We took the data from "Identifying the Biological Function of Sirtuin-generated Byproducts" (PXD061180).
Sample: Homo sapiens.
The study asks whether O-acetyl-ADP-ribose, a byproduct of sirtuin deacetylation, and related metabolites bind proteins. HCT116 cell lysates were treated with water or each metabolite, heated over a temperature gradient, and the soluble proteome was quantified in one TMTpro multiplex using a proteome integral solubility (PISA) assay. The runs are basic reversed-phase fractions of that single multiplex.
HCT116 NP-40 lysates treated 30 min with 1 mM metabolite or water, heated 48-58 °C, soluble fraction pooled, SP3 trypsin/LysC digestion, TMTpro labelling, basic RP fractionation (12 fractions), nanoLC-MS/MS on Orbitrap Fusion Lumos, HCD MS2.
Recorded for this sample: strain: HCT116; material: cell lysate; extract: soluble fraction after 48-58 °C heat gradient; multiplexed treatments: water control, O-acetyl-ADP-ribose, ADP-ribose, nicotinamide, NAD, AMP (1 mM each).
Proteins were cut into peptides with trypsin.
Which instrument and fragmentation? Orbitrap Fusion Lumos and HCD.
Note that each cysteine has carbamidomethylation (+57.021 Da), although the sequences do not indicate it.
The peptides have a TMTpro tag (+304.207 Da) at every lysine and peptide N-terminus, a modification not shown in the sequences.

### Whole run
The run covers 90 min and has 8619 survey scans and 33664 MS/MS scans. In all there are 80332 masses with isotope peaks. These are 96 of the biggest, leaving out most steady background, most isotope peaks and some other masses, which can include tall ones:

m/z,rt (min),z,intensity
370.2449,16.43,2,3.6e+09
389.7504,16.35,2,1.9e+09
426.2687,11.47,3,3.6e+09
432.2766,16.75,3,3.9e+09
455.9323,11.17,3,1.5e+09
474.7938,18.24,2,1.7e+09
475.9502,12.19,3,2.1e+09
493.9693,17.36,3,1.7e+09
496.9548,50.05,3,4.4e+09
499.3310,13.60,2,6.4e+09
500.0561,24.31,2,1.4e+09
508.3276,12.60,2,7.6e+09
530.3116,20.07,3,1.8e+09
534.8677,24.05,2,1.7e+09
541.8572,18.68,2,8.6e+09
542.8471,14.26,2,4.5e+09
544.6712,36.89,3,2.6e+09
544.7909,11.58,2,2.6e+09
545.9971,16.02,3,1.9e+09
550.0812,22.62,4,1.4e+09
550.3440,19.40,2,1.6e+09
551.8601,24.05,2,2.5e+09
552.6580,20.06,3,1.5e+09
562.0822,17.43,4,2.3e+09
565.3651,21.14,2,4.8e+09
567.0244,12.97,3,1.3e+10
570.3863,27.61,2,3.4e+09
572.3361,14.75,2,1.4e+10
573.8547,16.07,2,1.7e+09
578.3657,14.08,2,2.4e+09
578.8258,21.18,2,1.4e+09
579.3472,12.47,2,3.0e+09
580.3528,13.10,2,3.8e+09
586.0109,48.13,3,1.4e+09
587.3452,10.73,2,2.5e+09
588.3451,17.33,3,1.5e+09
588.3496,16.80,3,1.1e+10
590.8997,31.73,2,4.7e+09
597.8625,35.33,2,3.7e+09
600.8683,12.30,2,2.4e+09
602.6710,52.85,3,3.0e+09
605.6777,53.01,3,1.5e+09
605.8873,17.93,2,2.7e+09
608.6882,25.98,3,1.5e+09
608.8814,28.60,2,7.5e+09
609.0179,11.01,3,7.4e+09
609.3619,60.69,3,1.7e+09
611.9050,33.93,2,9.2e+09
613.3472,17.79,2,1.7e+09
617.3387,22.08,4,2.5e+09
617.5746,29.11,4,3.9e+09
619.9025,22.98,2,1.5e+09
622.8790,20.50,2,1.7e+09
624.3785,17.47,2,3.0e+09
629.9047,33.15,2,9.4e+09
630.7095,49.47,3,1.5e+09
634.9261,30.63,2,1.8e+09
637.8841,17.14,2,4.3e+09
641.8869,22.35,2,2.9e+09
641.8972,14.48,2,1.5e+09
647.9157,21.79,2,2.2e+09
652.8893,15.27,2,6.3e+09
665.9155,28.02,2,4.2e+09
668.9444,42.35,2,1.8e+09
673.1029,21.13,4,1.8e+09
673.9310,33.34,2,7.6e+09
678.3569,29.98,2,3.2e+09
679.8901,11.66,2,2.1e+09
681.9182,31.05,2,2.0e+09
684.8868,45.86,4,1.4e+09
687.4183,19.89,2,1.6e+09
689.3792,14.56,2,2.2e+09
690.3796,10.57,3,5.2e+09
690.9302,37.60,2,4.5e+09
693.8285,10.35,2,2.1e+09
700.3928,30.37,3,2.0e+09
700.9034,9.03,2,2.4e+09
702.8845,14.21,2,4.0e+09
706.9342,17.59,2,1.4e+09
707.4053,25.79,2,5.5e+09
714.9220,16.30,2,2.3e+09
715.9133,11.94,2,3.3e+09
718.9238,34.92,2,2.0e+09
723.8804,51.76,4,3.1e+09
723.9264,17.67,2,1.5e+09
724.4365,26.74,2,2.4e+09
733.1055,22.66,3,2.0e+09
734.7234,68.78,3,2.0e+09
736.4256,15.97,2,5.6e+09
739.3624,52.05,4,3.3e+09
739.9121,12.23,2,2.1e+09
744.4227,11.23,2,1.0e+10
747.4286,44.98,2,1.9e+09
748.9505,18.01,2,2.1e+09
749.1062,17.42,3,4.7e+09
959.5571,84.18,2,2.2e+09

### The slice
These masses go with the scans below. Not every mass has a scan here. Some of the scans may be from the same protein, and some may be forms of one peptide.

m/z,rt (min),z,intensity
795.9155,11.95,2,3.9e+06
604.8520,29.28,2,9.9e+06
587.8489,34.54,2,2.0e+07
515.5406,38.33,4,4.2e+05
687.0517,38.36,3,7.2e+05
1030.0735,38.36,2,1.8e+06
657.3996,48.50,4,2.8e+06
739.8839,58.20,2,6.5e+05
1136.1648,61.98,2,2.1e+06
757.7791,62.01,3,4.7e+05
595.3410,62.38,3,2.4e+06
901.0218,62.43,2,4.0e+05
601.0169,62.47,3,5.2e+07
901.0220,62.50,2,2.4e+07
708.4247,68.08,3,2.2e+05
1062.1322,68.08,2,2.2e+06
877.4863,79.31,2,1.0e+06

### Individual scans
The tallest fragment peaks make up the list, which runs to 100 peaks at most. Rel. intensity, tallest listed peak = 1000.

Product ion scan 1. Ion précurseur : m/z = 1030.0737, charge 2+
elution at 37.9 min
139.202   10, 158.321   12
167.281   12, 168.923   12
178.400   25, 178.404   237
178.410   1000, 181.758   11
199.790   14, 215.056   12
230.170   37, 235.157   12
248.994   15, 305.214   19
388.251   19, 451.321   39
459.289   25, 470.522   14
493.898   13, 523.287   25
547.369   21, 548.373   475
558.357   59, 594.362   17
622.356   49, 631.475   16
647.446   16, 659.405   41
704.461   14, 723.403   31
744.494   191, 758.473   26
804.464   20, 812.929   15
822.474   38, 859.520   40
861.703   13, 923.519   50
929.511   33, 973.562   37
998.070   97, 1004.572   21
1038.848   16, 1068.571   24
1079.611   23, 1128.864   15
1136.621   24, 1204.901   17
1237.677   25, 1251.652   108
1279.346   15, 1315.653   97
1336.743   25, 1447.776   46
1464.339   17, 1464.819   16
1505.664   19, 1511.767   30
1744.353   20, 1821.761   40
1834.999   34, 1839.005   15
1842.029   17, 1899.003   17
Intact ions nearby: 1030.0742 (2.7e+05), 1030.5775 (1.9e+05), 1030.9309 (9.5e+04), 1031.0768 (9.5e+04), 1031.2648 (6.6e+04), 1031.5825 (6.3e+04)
Assignment: M[+15.9949]AVTVTYGGDPVPK
Confidence: very strong
Matched peaks: y(2) 548.373, y(4) 744.494, b(10)-CH4SO 1251.652, precursor-CH4SO^2 998.070, b(10) 1315.653, b(3)-CH4SO 558.357, b(6) 923.519, b(3) 622.356, b(12)-CH4SO 1447.776, b(4)-CH4SO 659.405, y(5) 859.520, y(1) 451.321, b(5) 822.474, y(7) 973.562, b(4) 723.403, b(12) 1511.767, b(5)-CH4SO 758.473, b(2)-CH4SO 459.289, y(9) 1237.677, b(2) 523.287, y(10) 1336.743, b(7)-H2O 1068.571, y(8) 1136.621, b(8)-CH4SO 1079.611, cleaved tag 305.214, a(3) 594.362, y(3) 647.446

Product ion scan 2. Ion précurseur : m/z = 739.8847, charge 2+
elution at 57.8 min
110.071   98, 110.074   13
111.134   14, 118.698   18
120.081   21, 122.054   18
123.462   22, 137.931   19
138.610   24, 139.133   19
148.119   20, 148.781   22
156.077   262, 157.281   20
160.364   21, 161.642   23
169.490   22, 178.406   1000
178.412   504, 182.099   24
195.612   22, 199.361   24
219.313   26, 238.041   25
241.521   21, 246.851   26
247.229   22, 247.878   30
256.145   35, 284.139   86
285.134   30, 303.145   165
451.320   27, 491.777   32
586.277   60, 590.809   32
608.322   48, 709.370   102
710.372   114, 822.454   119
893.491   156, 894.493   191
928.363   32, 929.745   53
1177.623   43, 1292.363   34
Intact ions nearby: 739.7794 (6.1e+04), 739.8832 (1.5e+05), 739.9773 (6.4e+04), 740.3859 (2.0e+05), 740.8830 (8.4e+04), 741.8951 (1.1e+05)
Assignment: TSDTIAPWFH
Confidence: very strong
Matched peaks: y(1) 156.077, y(2) 303.145, b(6) 893.491, b(5) 822.454, b(4) 709.370, immonium H 110.071, y(4) 586.277, b(3) 608.322, y(2)-H2O 285.134, immonium F 120.081

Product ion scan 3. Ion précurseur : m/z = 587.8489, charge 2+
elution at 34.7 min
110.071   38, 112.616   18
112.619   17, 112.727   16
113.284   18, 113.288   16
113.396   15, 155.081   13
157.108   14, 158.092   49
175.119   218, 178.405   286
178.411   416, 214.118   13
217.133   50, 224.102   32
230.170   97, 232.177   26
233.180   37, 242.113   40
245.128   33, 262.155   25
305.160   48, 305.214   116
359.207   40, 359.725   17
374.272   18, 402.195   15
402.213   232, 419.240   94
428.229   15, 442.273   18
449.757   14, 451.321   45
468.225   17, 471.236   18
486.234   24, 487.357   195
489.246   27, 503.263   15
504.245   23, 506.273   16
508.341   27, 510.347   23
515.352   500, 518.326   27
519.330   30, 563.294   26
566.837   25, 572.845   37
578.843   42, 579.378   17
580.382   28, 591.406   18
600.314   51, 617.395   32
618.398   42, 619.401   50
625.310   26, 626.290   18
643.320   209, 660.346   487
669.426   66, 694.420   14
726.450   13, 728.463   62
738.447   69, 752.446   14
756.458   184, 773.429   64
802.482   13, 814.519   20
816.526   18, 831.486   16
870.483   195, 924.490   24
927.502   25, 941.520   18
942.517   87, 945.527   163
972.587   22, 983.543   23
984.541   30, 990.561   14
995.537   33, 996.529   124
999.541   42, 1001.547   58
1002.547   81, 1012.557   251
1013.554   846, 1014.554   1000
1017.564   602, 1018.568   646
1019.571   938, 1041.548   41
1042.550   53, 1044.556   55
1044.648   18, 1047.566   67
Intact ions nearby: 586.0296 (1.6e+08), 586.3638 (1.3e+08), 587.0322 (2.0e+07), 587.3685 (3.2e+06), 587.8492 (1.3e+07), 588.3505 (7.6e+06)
Assignment: PIPGSPFR
Confidence: very strong
Matched peaks: b(2) 515.352, y(6) 660.346, y(3)-NH3 402.213, y(1) 175.119, y(6)-NH3 643.320, a(2) 487.357, b(5) 756.458, cleaved tag 305.214, y(3) 419.240, b(5)-H2O 738.447, b(4) 669.426, y(7) 773.429, a(5) 728.463, y(1)-NH3 158.092, y(2)-NH3 305.160, precursor-H2O^2 578.843, int. PGS 242.113, y(4)-NH3^2 245.128, int. PGS-H2O 224.102, y(4)-NH3 489.246, y(5) 563.294, int. PGSPF 486.234, a(1) 374.272, y(4) 506.273, y(1)-H2O 157.108

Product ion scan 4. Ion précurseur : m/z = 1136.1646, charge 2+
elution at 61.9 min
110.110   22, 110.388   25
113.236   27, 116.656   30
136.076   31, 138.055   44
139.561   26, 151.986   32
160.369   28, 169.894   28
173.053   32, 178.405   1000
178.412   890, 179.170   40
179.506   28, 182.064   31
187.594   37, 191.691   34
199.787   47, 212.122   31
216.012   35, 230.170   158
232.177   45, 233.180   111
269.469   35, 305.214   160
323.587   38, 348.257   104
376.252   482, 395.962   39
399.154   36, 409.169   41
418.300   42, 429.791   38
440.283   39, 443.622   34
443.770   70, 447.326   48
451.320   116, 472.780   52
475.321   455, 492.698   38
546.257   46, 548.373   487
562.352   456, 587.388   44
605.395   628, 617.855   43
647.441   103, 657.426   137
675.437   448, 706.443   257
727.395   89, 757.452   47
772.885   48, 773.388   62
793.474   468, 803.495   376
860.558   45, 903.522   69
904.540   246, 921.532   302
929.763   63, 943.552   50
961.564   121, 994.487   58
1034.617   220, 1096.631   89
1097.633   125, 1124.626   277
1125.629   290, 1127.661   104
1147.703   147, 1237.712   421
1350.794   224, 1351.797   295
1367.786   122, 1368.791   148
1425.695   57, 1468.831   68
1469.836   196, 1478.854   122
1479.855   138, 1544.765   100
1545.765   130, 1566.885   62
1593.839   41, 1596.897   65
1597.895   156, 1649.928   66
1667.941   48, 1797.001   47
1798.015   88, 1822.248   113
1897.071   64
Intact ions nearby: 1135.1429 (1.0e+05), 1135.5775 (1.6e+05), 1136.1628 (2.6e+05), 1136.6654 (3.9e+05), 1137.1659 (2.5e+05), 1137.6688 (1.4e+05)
Assignment: AVSIQTGYLIQSTGPK
Confidence: very strong
Matched peaks: y(3) 605.395, y(2) 548.373, b(1) 376.252, y(5) 793.474, b(3) 562.352, b(2) 475.321, b(4) 675.437, b(9) 1237.712, b(5) 803.495, y(6) 921.532, b(10) 13C 1351.797, b(8) 13C 1125.629, b(8) 1124.626, y(4) 706.443, b(6) 904.540, b(10) 1350.794, y(7) 1034.617, cleaved tag 305.214, y(10) 13C 1368.791, y(8) 1147.703, b(11) 13C 1479.855, b(4)-H2O 657.426, b(11) 1478.854, y(10) 1367.786, b(7) 961.564, y(1) 451.320, a(1) 348.257, precursor-NH3^2 1127.661, a(4) 647.441, a(8) 1096.631, y(14) 13C 1798.015, y(6)-H2O 903.522, y(11) 1468.831, y(12) 1596.897, b(7)-H2O 943.552, a(2) 447.326, y(14) 1797.001, y(3)-H2O 587.388, immonium Y 136.076

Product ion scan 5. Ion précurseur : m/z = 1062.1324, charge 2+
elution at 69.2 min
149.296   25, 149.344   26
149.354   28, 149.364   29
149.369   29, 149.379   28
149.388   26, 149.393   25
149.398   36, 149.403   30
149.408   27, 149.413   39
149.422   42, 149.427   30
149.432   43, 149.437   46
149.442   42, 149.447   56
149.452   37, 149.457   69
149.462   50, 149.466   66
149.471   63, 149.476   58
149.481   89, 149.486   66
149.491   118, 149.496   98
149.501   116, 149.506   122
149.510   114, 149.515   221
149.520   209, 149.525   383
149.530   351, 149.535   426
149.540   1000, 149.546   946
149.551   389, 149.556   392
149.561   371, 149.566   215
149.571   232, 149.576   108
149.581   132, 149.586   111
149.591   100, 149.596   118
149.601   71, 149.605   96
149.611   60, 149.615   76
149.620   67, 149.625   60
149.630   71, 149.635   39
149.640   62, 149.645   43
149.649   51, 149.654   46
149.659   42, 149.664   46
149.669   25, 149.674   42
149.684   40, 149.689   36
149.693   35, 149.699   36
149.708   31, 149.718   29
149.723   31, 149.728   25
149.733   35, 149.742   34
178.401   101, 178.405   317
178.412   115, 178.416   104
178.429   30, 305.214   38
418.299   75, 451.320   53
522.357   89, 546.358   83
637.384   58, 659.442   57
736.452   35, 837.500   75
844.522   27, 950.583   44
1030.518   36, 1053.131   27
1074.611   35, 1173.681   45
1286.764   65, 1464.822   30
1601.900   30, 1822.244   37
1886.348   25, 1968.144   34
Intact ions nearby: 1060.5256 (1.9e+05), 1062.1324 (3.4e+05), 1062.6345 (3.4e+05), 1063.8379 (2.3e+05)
Assignment: IQIGQETVITVDAK
Confidence: strong
Matched peaks: y(2) 522.357, b(2) 546.358, y(5) 837.500, b(1) 418.299, b(9) 1286.764, y(3) 637.384, b(3) 659.442, y(1) 451.320, b(8) 1173.681, y(6) 950.583, cleaved tag 305.214, b(7) 1074.611, y(4) 736.452, b(12) 1601.900, y(11) 1464.822, b(5) 844.522, precursor-H2O^2 1053.131

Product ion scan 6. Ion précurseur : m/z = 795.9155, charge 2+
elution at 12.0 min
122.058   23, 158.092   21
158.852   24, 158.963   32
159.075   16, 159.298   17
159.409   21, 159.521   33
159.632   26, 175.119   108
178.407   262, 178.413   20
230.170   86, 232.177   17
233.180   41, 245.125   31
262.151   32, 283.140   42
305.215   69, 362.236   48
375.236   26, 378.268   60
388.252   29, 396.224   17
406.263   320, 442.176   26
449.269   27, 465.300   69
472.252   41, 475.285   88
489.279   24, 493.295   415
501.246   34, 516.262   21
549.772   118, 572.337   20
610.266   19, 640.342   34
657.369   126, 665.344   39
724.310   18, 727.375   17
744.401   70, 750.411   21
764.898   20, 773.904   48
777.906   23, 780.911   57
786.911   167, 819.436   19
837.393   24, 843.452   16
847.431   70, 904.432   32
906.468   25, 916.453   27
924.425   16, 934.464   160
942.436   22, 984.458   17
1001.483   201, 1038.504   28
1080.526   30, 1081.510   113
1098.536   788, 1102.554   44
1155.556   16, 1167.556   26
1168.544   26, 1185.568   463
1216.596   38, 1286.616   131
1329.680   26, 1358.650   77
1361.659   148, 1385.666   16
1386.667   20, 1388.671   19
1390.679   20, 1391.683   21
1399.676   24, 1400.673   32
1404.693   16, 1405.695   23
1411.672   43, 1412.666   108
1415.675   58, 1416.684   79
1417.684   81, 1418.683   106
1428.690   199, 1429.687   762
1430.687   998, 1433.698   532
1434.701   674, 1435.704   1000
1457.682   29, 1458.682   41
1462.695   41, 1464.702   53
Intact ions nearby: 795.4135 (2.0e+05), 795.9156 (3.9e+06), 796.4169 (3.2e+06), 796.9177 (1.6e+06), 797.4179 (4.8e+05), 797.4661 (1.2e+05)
Assignment: TSPPCSPANLSR
Confidence: very strong
Matched peaks: y(10) 1098.536, y(11) 1185.568, b(2) 493.295, b(1) 406.263, y(9) 1001.483, precursor-H2O^2 786.911, b(6) 934.464, y(6) 657.369, y(10)^2 549.772, y(10)-NH3 1081.510, y(1) 175.119, b(2)-H2O 475.285, y(7) 744.401, b(5) 847.431, a(2) 465.300, cleaved tag 305.215, a(1) 378.268, b(8) 1102.554, int. PAN 283.140, y(4)-NH3 472.252, b(9) 1216.596, y(6)-NH3 640.342, y(9)^2 501.246, b(11)-NH3 13C 1400.673, y(8) 904.432, y(2) 262.151, y(2)-NH3 245.125, y(10)-H2O 1080.526, b(6)-H2O 916.453, y(11)-H2O 1167.556, int. SPPC 442.176, y(11)-NH3 1168.544, y(3) 375.236, b(10) 1329.680, a(6) 906.468, y(4) 489.279, b(11)-NH3 1399.676, y(1)-NH3 158.092, b(3)-H2O 572.337, int. PPCSPA 610.266, a(5) 819.436, y(7)-NH3 727.375, y(9)-NH3 984.458, int. PANL 396.224

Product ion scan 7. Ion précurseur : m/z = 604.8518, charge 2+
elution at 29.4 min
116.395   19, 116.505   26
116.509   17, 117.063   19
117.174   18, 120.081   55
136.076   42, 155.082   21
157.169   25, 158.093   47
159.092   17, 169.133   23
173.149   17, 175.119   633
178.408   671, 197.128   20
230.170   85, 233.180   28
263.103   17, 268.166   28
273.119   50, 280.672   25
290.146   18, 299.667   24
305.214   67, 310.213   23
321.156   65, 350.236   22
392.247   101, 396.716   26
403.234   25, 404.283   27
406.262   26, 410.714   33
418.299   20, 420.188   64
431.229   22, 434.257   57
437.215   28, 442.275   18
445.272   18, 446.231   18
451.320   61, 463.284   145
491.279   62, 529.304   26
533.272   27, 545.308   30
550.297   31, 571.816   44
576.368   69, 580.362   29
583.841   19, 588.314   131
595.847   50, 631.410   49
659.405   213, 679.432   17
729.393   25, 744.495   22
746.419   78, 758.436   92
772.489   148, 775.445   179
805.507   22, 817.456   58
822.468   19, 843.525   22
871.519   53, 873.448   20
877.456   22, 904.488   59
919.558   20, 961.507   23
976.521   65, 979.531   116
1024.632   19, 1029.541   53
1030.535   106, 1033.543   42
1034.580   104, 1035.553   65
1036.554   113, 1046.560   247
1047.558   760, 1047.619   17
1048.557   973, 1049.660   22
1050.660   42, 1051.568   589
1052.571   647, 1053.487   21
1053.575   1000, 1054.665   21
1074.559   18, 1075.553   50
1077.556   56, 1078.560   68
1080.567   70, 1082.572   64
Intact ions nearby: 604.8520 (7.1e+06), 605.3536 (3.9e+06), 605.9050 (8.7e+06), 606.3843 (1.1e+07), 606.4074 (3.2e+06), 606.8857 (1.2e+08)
Assignment: SAPVIFDR
Confidence: very strong
Matched peaks: y(1) 175.119, b(4) 659.405, b(5) 772.489, b(2) 463.284, b(7) 1034.580, b(1) 392.247, y(6) 746.419, cleaved tag 305.214, y(3)-NH3 420.188, y(7) 817.456, immonium F 120.081, y(2)-NH3 273.119, precursor-H2O^2 595.847, a(4) 631.410, y(1)-NH3 158.093, y(4) 550.297, y(3) 437.215, y(4)-NH3 533.272, y(6)-NH3 729.393, a(5) 744.495, b(6) 919.558, y(2) 290.146, b(2)-H2O 445.272

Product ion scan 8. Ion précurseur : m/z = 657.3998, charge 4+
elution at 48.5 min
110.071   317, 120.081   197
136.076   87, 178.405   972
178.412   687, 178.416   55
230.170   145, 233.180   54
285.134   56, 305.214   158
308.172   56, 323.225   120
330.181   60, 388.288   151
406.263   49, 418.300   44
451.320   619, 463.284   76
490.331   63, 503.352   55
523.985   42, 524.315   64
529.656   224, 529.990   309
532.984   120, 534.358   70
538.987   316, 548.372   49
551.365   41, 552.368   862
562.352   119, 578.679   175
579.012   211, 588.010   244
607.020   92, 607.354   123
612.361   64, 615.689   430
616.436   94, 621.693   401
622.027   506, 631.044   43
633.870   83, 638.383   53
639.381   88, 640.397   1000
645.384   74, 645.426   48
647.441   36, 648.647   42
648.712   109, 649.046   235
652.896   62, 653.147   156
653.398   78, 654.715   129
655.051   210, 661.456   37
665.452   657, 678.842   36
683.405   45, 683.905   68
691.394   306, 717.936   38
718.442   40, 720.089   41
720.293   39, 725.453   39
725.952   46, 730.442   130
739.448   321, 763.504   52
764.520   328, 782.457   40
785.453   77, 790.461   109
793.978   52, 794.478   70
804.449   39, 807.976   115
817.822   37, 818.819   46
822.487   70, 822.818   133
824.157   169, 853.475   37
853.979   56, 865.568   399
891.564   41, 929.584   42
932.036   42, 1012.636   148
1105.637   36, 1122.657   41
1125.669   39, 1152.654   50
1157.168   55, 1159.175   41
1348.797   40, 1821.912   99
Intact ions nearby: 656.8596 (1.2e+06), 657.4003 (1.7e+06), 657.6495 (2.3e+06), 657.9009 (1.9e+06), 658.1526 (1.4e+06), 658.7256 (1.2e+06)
Assignment: TGVEVGKPTHFTVLTK
Confidence: very strong
Matched peaks: b(7)^2 640.397, y(2) 552.368, y(3) 665.452, y(1) 451.320, b(12)^3 13C 622.027, b(12)^3 621.693, y(5) 865.568, y(4) 764.520, b(9)^2 739.448, immonium H 110.071, b(10)^3 538.987, b(4) 691.394, b(11)^3 588.010, b(13)^3 13C 655.051, immonium F 120.081, cleaved tag 305.214, precursor-NH3^4 653.147, y(6) 1012.636, b(9)-H2O^2 730.442, b(13)^3 654.715, b(3) 562.352, b(10)^2 807.976, b(5) 790.461, precursor-NH3^4 13C 653.398, b(2) 463.284, a(3) 534.358, int. GK 490.331, precursor-H2O^4 652.896, int. HF 285.134, b(1) 406.263, b(12)^2 932.036, int. EVGK 718.442, y(3)-H2O 647.441

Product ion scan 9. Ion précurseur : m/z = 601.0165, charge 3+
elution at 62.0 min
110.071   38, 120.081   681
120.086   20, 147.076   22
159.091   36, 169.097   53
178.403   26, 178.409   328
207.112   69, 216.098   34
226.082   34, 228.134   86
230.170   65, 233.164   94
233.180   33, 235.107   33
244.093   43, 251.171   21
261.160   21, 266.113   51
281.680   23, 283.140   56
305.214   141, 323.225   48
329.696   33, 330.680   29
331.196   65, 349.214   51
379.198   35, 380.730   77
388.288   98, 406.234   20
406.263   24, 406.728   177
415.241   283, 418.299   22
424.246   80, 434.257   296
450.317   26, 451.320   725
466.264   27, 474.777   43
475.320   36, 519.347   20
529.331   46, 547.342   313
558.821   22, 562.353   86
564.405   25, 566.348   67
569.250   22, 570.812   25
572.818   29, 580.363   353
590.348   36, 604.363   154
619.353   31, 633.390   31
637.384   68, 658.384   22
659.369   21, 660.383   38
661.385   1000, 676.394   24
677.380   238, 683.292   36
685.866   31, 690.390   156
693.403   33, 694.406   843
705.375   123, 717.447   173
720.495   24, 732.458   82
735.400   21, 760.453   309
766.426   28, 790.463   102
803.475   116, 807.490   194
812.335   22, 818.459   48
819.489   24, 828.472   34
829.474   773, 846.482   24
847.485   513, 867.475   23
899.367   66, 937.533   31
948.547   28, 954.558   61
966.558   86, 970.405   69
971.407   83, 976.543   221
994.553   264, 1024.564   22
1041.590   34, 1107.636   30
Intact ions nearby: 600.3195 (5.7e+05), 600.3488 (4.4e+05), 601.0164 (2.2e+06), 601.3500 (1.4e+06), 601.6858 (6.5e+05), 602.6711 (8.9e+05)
Assignment: ELNVSFINEK
Confidence: very strong
Matched peaks: b(3) 661.385, y(3) 694.406, b(5)-H2O 829.474, y(1) 451.320, immonium F 120.081, b(5) 847.485, y(2) 580.363, b(2) 547.342, b(4) 760.453, b(1) 434.257, b(6) 994.553, y(3)-NH3 677.380, b(6)-H2O 976.543, y(4) 807.490, cleaved tag 305.214, y(4)-NH3 790.463, int. FI-CO 233.164, y(2)-H2O 562.353, a(6) 966.558, int. LN 228.134, a(4) 732.458, int. SF-CO 207.112, y(5) 954.558, b(2)-H2O 529.331, int. NE 244.093, y(6) 1041.590, int. NE-H2O 226.082, int. NE-CO 216.098, int. SF 235.107, y(5)-NH3 937.533, a(3) 633.390, b(7) 1107.636, y(3)-H2O 676.394, a(1) 406.263, a(5) 819.489, y(2)-H2O^2 281.680, y(6)-NH3 1024.564, int. FI 261.160, a(2) 519.347

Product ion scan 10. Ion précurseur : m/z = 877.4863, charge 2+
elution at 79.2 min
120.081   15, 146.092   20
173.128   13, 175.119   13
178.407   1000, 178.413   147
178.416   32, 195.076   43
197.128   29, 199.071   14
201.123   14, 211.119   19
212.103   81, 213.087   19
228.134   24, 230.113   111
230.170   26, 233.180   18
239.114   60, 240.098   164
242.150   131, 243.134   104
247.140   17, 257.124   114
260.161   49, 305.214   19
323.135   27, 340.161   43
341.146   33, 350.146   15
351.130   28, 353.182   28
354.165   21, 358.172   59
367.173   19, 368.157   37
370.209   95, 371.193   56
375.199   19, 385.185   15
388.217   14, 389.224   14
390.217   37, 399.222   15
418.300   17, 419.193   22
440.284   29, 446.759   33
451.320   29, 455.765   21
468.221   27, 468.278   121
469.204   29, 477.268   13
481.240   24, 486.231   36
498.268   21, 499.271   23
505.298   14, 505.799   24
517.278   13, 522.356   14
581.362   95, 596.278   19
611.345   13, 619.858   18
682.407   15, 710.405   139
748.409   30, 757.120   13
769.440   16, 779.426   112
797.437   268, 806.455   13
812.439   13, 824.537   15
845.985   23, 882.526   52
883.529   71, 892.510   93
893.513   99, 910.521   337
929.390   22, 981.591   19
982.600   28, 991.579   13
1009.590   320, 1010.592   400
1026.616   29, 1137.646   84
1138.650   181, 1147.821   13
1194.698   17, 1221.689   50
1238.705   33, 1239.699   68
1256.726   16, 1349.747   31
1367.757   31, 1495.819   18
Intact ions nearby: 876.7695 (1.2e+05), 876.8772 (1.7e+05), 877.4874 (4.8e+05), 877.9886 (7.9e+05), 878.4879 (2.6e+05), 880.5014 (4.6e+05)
Assignment: YLESLVQTQQQL
Confidence: very strong
Matched peaks: b(6) 13C 1010.592, b(5) 910.521, b(6) 1009.590, b(4) 797.437, b(3) 710.405, y(2)-H2O 242.150, b(1) 468.278, b(4)-H2O 779.426, y(2)-NH3 243.134, b(5)-H2O 13C 893.513, b(2) 581.362, y(3)-H2O 370.209, b(5)-H2O 892.510, b(7) 1137.646, int. QTQ 358.172, y(3)-NH3 371.193, a(5) 882.526, y(2) 260.161, int. QTQ-H2O 340.161, int. QTQQ 486.231, b(8) 1238.705, a(1) 440.284, y(4)-H2O 498.268, a(6) 981.591, cleaved tag 305.214, a(4) 769.440, a(3) 682.407, int. QQQ 385.185, y(3) 388.217, b(6)-H2O 991.579

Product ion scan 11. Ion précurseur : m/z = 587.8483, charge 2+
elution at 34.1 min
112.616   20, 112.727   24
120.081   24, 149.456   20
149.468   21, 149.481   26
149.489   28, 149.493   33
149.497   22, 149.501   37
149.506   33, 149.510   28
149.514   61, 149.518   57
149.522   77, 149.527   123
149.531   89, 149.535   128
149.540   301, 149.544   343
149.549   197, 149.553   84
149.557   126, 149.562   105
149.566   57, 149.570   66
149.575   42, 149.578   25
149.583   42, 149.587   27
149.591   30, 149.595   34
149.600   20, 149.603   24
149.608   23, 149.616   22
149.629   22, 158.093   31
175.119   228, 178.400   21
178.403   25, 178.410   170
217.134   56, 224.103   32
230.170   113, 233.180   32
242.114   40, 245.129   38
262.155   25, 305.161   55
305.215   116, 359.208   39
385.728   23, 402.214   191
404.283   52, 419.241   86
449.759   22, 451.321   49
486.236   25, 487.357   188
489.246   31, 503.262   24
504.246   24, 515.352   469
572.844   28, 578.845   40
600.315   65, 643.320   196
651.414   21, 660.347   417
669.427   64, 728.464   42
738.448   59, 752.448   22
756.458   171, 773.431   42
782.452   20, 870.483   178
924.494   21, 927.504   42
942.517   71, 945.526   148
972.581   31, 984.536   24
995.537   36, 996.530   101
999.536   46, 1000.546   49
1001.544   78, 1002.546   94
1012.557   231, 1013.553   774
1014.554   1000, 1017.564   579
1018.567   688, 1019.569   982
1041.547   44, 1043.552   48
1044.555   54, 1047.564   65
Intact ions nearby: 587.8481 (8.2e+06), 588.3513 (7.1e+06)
The same precursor as scan 3. The peaks in common include scan 3's b(2), b(4), b(5), y(1), y(3), y(6) and y(7).
Assignment: PIPGSPFR
Confidence: very strong
Matched peaks: b(2) 515.352, y(6) 660.347, y(1) 175.119, y(6)-NH3 643.320, y(3)-NH3 402.214, a(2) 487.357, b(5) 756.458, cleaved tag 305.215, y(3) 419.241, b(4) 669.427, b(5)-H2O 738.448, y(2)-NH3 305.161, y(7) 773.431, a(5) 728.464, precursor-H2O^2 578.845, int. PGS 242.114, y(4)-NH3^2 245.129, int. PGS-H2O 224.103, y(1)-NH3 158.093, y(4)-NH3 489.246, int. PGSPF 486.236, immonium F 120.081, b(4)-H2O 651.414

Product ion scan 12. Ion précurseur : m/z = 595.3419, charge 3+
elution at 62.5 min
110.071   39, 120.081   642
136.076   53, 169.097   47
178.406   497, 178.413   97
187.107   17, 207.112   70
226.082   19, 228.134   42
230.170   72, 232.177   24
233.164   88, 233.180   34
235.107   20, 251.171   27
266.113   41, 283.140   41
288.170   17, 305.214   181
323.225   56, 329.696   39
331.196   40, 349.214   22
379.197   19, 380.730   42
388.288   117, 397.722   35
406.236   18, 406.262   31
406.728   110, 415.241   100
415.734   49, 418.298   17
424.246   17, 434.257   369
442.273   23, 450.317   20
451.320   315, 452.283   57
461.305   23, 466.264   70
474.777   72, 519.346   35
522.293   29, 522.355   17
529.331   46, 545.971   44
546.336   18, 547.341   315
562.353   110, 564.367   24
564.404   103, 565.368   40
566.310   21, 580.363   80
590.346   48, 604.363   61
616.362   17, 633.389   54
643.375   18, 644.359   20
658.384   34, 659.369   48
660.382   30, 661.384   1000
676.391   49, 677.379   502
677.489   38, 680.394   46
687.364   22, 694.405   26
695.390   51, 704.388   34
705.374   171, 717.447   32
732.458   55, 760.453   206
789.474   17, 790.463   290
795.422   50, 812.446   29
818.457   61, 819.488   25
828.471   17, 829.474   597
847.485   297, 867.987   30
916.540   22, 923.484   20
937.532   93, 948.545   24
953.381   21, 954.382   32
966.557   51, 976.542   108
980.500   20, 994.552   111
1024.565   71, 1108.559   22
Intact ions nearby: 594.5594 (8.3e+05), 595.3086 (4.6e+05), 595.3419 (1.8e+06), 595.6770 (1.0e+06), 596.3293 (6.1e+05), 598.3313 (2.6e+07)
Relative to scan 9, this peptide measures about 17.02 Da lighter. Shared peaks include that scan's b(1), b(2), b(3), b(4), b(5), b(6), y(1) and y(2). Shifted by that mass: that scan's y(3) to 677.379, y(4) to 790.463, y(5) to 937.532, y(6) to 1024.565.
Assignment: ELNVSFIN[-17.0265]EK
Confidence: moderate
Matched peaks: b(3) 661.384, immonium F 120.081, b(5)-H2O 829.474, y(3) 677.379, b(1) 434.257, y(1) 451.320, b(2) 547.341, b(5) 847.485, y(4) 790.463, b(4) 760.453, cleaved tag 305.214, b(6) 994.552, y(2)-H2O 562.353, b(6)-H2O 976.542, y(5) 937.532, y(2) 580.363, y(6) 1024.565, int. SF-CO 207.112, a(4) 732.458, a(3) 633.389, a(6) 966.557, y(3)-H2O 659.369, int. VS-H2O 169.097, b(2)-H2O 529.331, int. LN 228.134, a(2) 519.346, a(1) 406.262, a(5) 819.488, b(3)-NH3 644.359, int. SF 235.107, b(3)-H2O 643.375, int. VS 187.107

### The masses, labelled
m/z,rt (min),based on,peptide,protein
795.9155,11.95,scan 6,TSPPCSPANLSR,PCYT1A
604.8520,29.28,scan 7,SAPVIFDR,SNX2
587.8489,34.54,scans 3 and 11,PIPGSPFR,FLNC
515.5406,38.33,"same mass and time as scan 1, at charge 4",M[+15.9949]AVTVTYGGDPVPK,FLNC
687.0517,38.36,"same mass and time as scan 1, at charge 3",M[+15.9949]AVTVTYGGDPVPK,FLNC
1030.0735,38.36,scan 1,M[+15.9949]AVTVTYGGDPVPK,FLNC
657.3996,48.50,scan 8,TGVEVGKPTHFTVLTK,FLNC
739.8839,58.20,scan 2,TSDTIAPWFH,SH2D4A
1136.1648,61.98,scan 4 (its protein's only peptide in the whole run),AVSIQTGYLIQSTGPK,STARD10 (rests on one peptide)
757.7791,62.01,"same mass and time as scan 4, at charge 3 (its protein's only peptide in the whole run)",AVSIQTGYLIQSTGPK,STARD10 (rests on one peptide)
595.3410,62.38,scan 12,ELNVSFIN[-17.0265]EK (uncertain),"PCYT1A (or a close relative), if the peptide is right"
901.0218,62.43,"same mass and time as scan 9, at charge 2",ELNVSFINEK,PCYT1A (or a close relative)
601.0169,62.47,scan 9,ELNVSFINEK,PCYT1A (or a close relative)
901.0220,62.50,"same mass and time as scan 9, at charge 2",ELNVSFINEK,PCYT1A (or a close relative)
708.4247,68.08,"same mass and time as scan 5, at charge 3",IQIGQETVITVDAK,FLNC
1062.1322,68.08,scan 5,IQIGQETVITVDAK,FLNC
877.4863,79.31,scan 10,YLESLVQTQQQL,SNX2

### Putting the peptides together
- Scans 1, 3, 5, 8 and 11: 4 peptides of Filamin-C (FLNC, Q14315). These scans cover residues 880-895, 940-953, 1427-1434 and 1658-1671 of its 2725 residues.
- Scans 6 and 9: 2 peptides of Choline-phosphate cytidylyltransferase A (PCYT1A, P49585). These scans cover residues 229-238 and 342-353 of its 367 residues. 1 of the peptides could also come from a close relative. Scan 12 may belong here too.
- Scans 7 and 10: 2 peptides of Sorting nexin-2 (SNX2, O60749). These scans cover residues 119-126 and 493-504 of its 519 residues.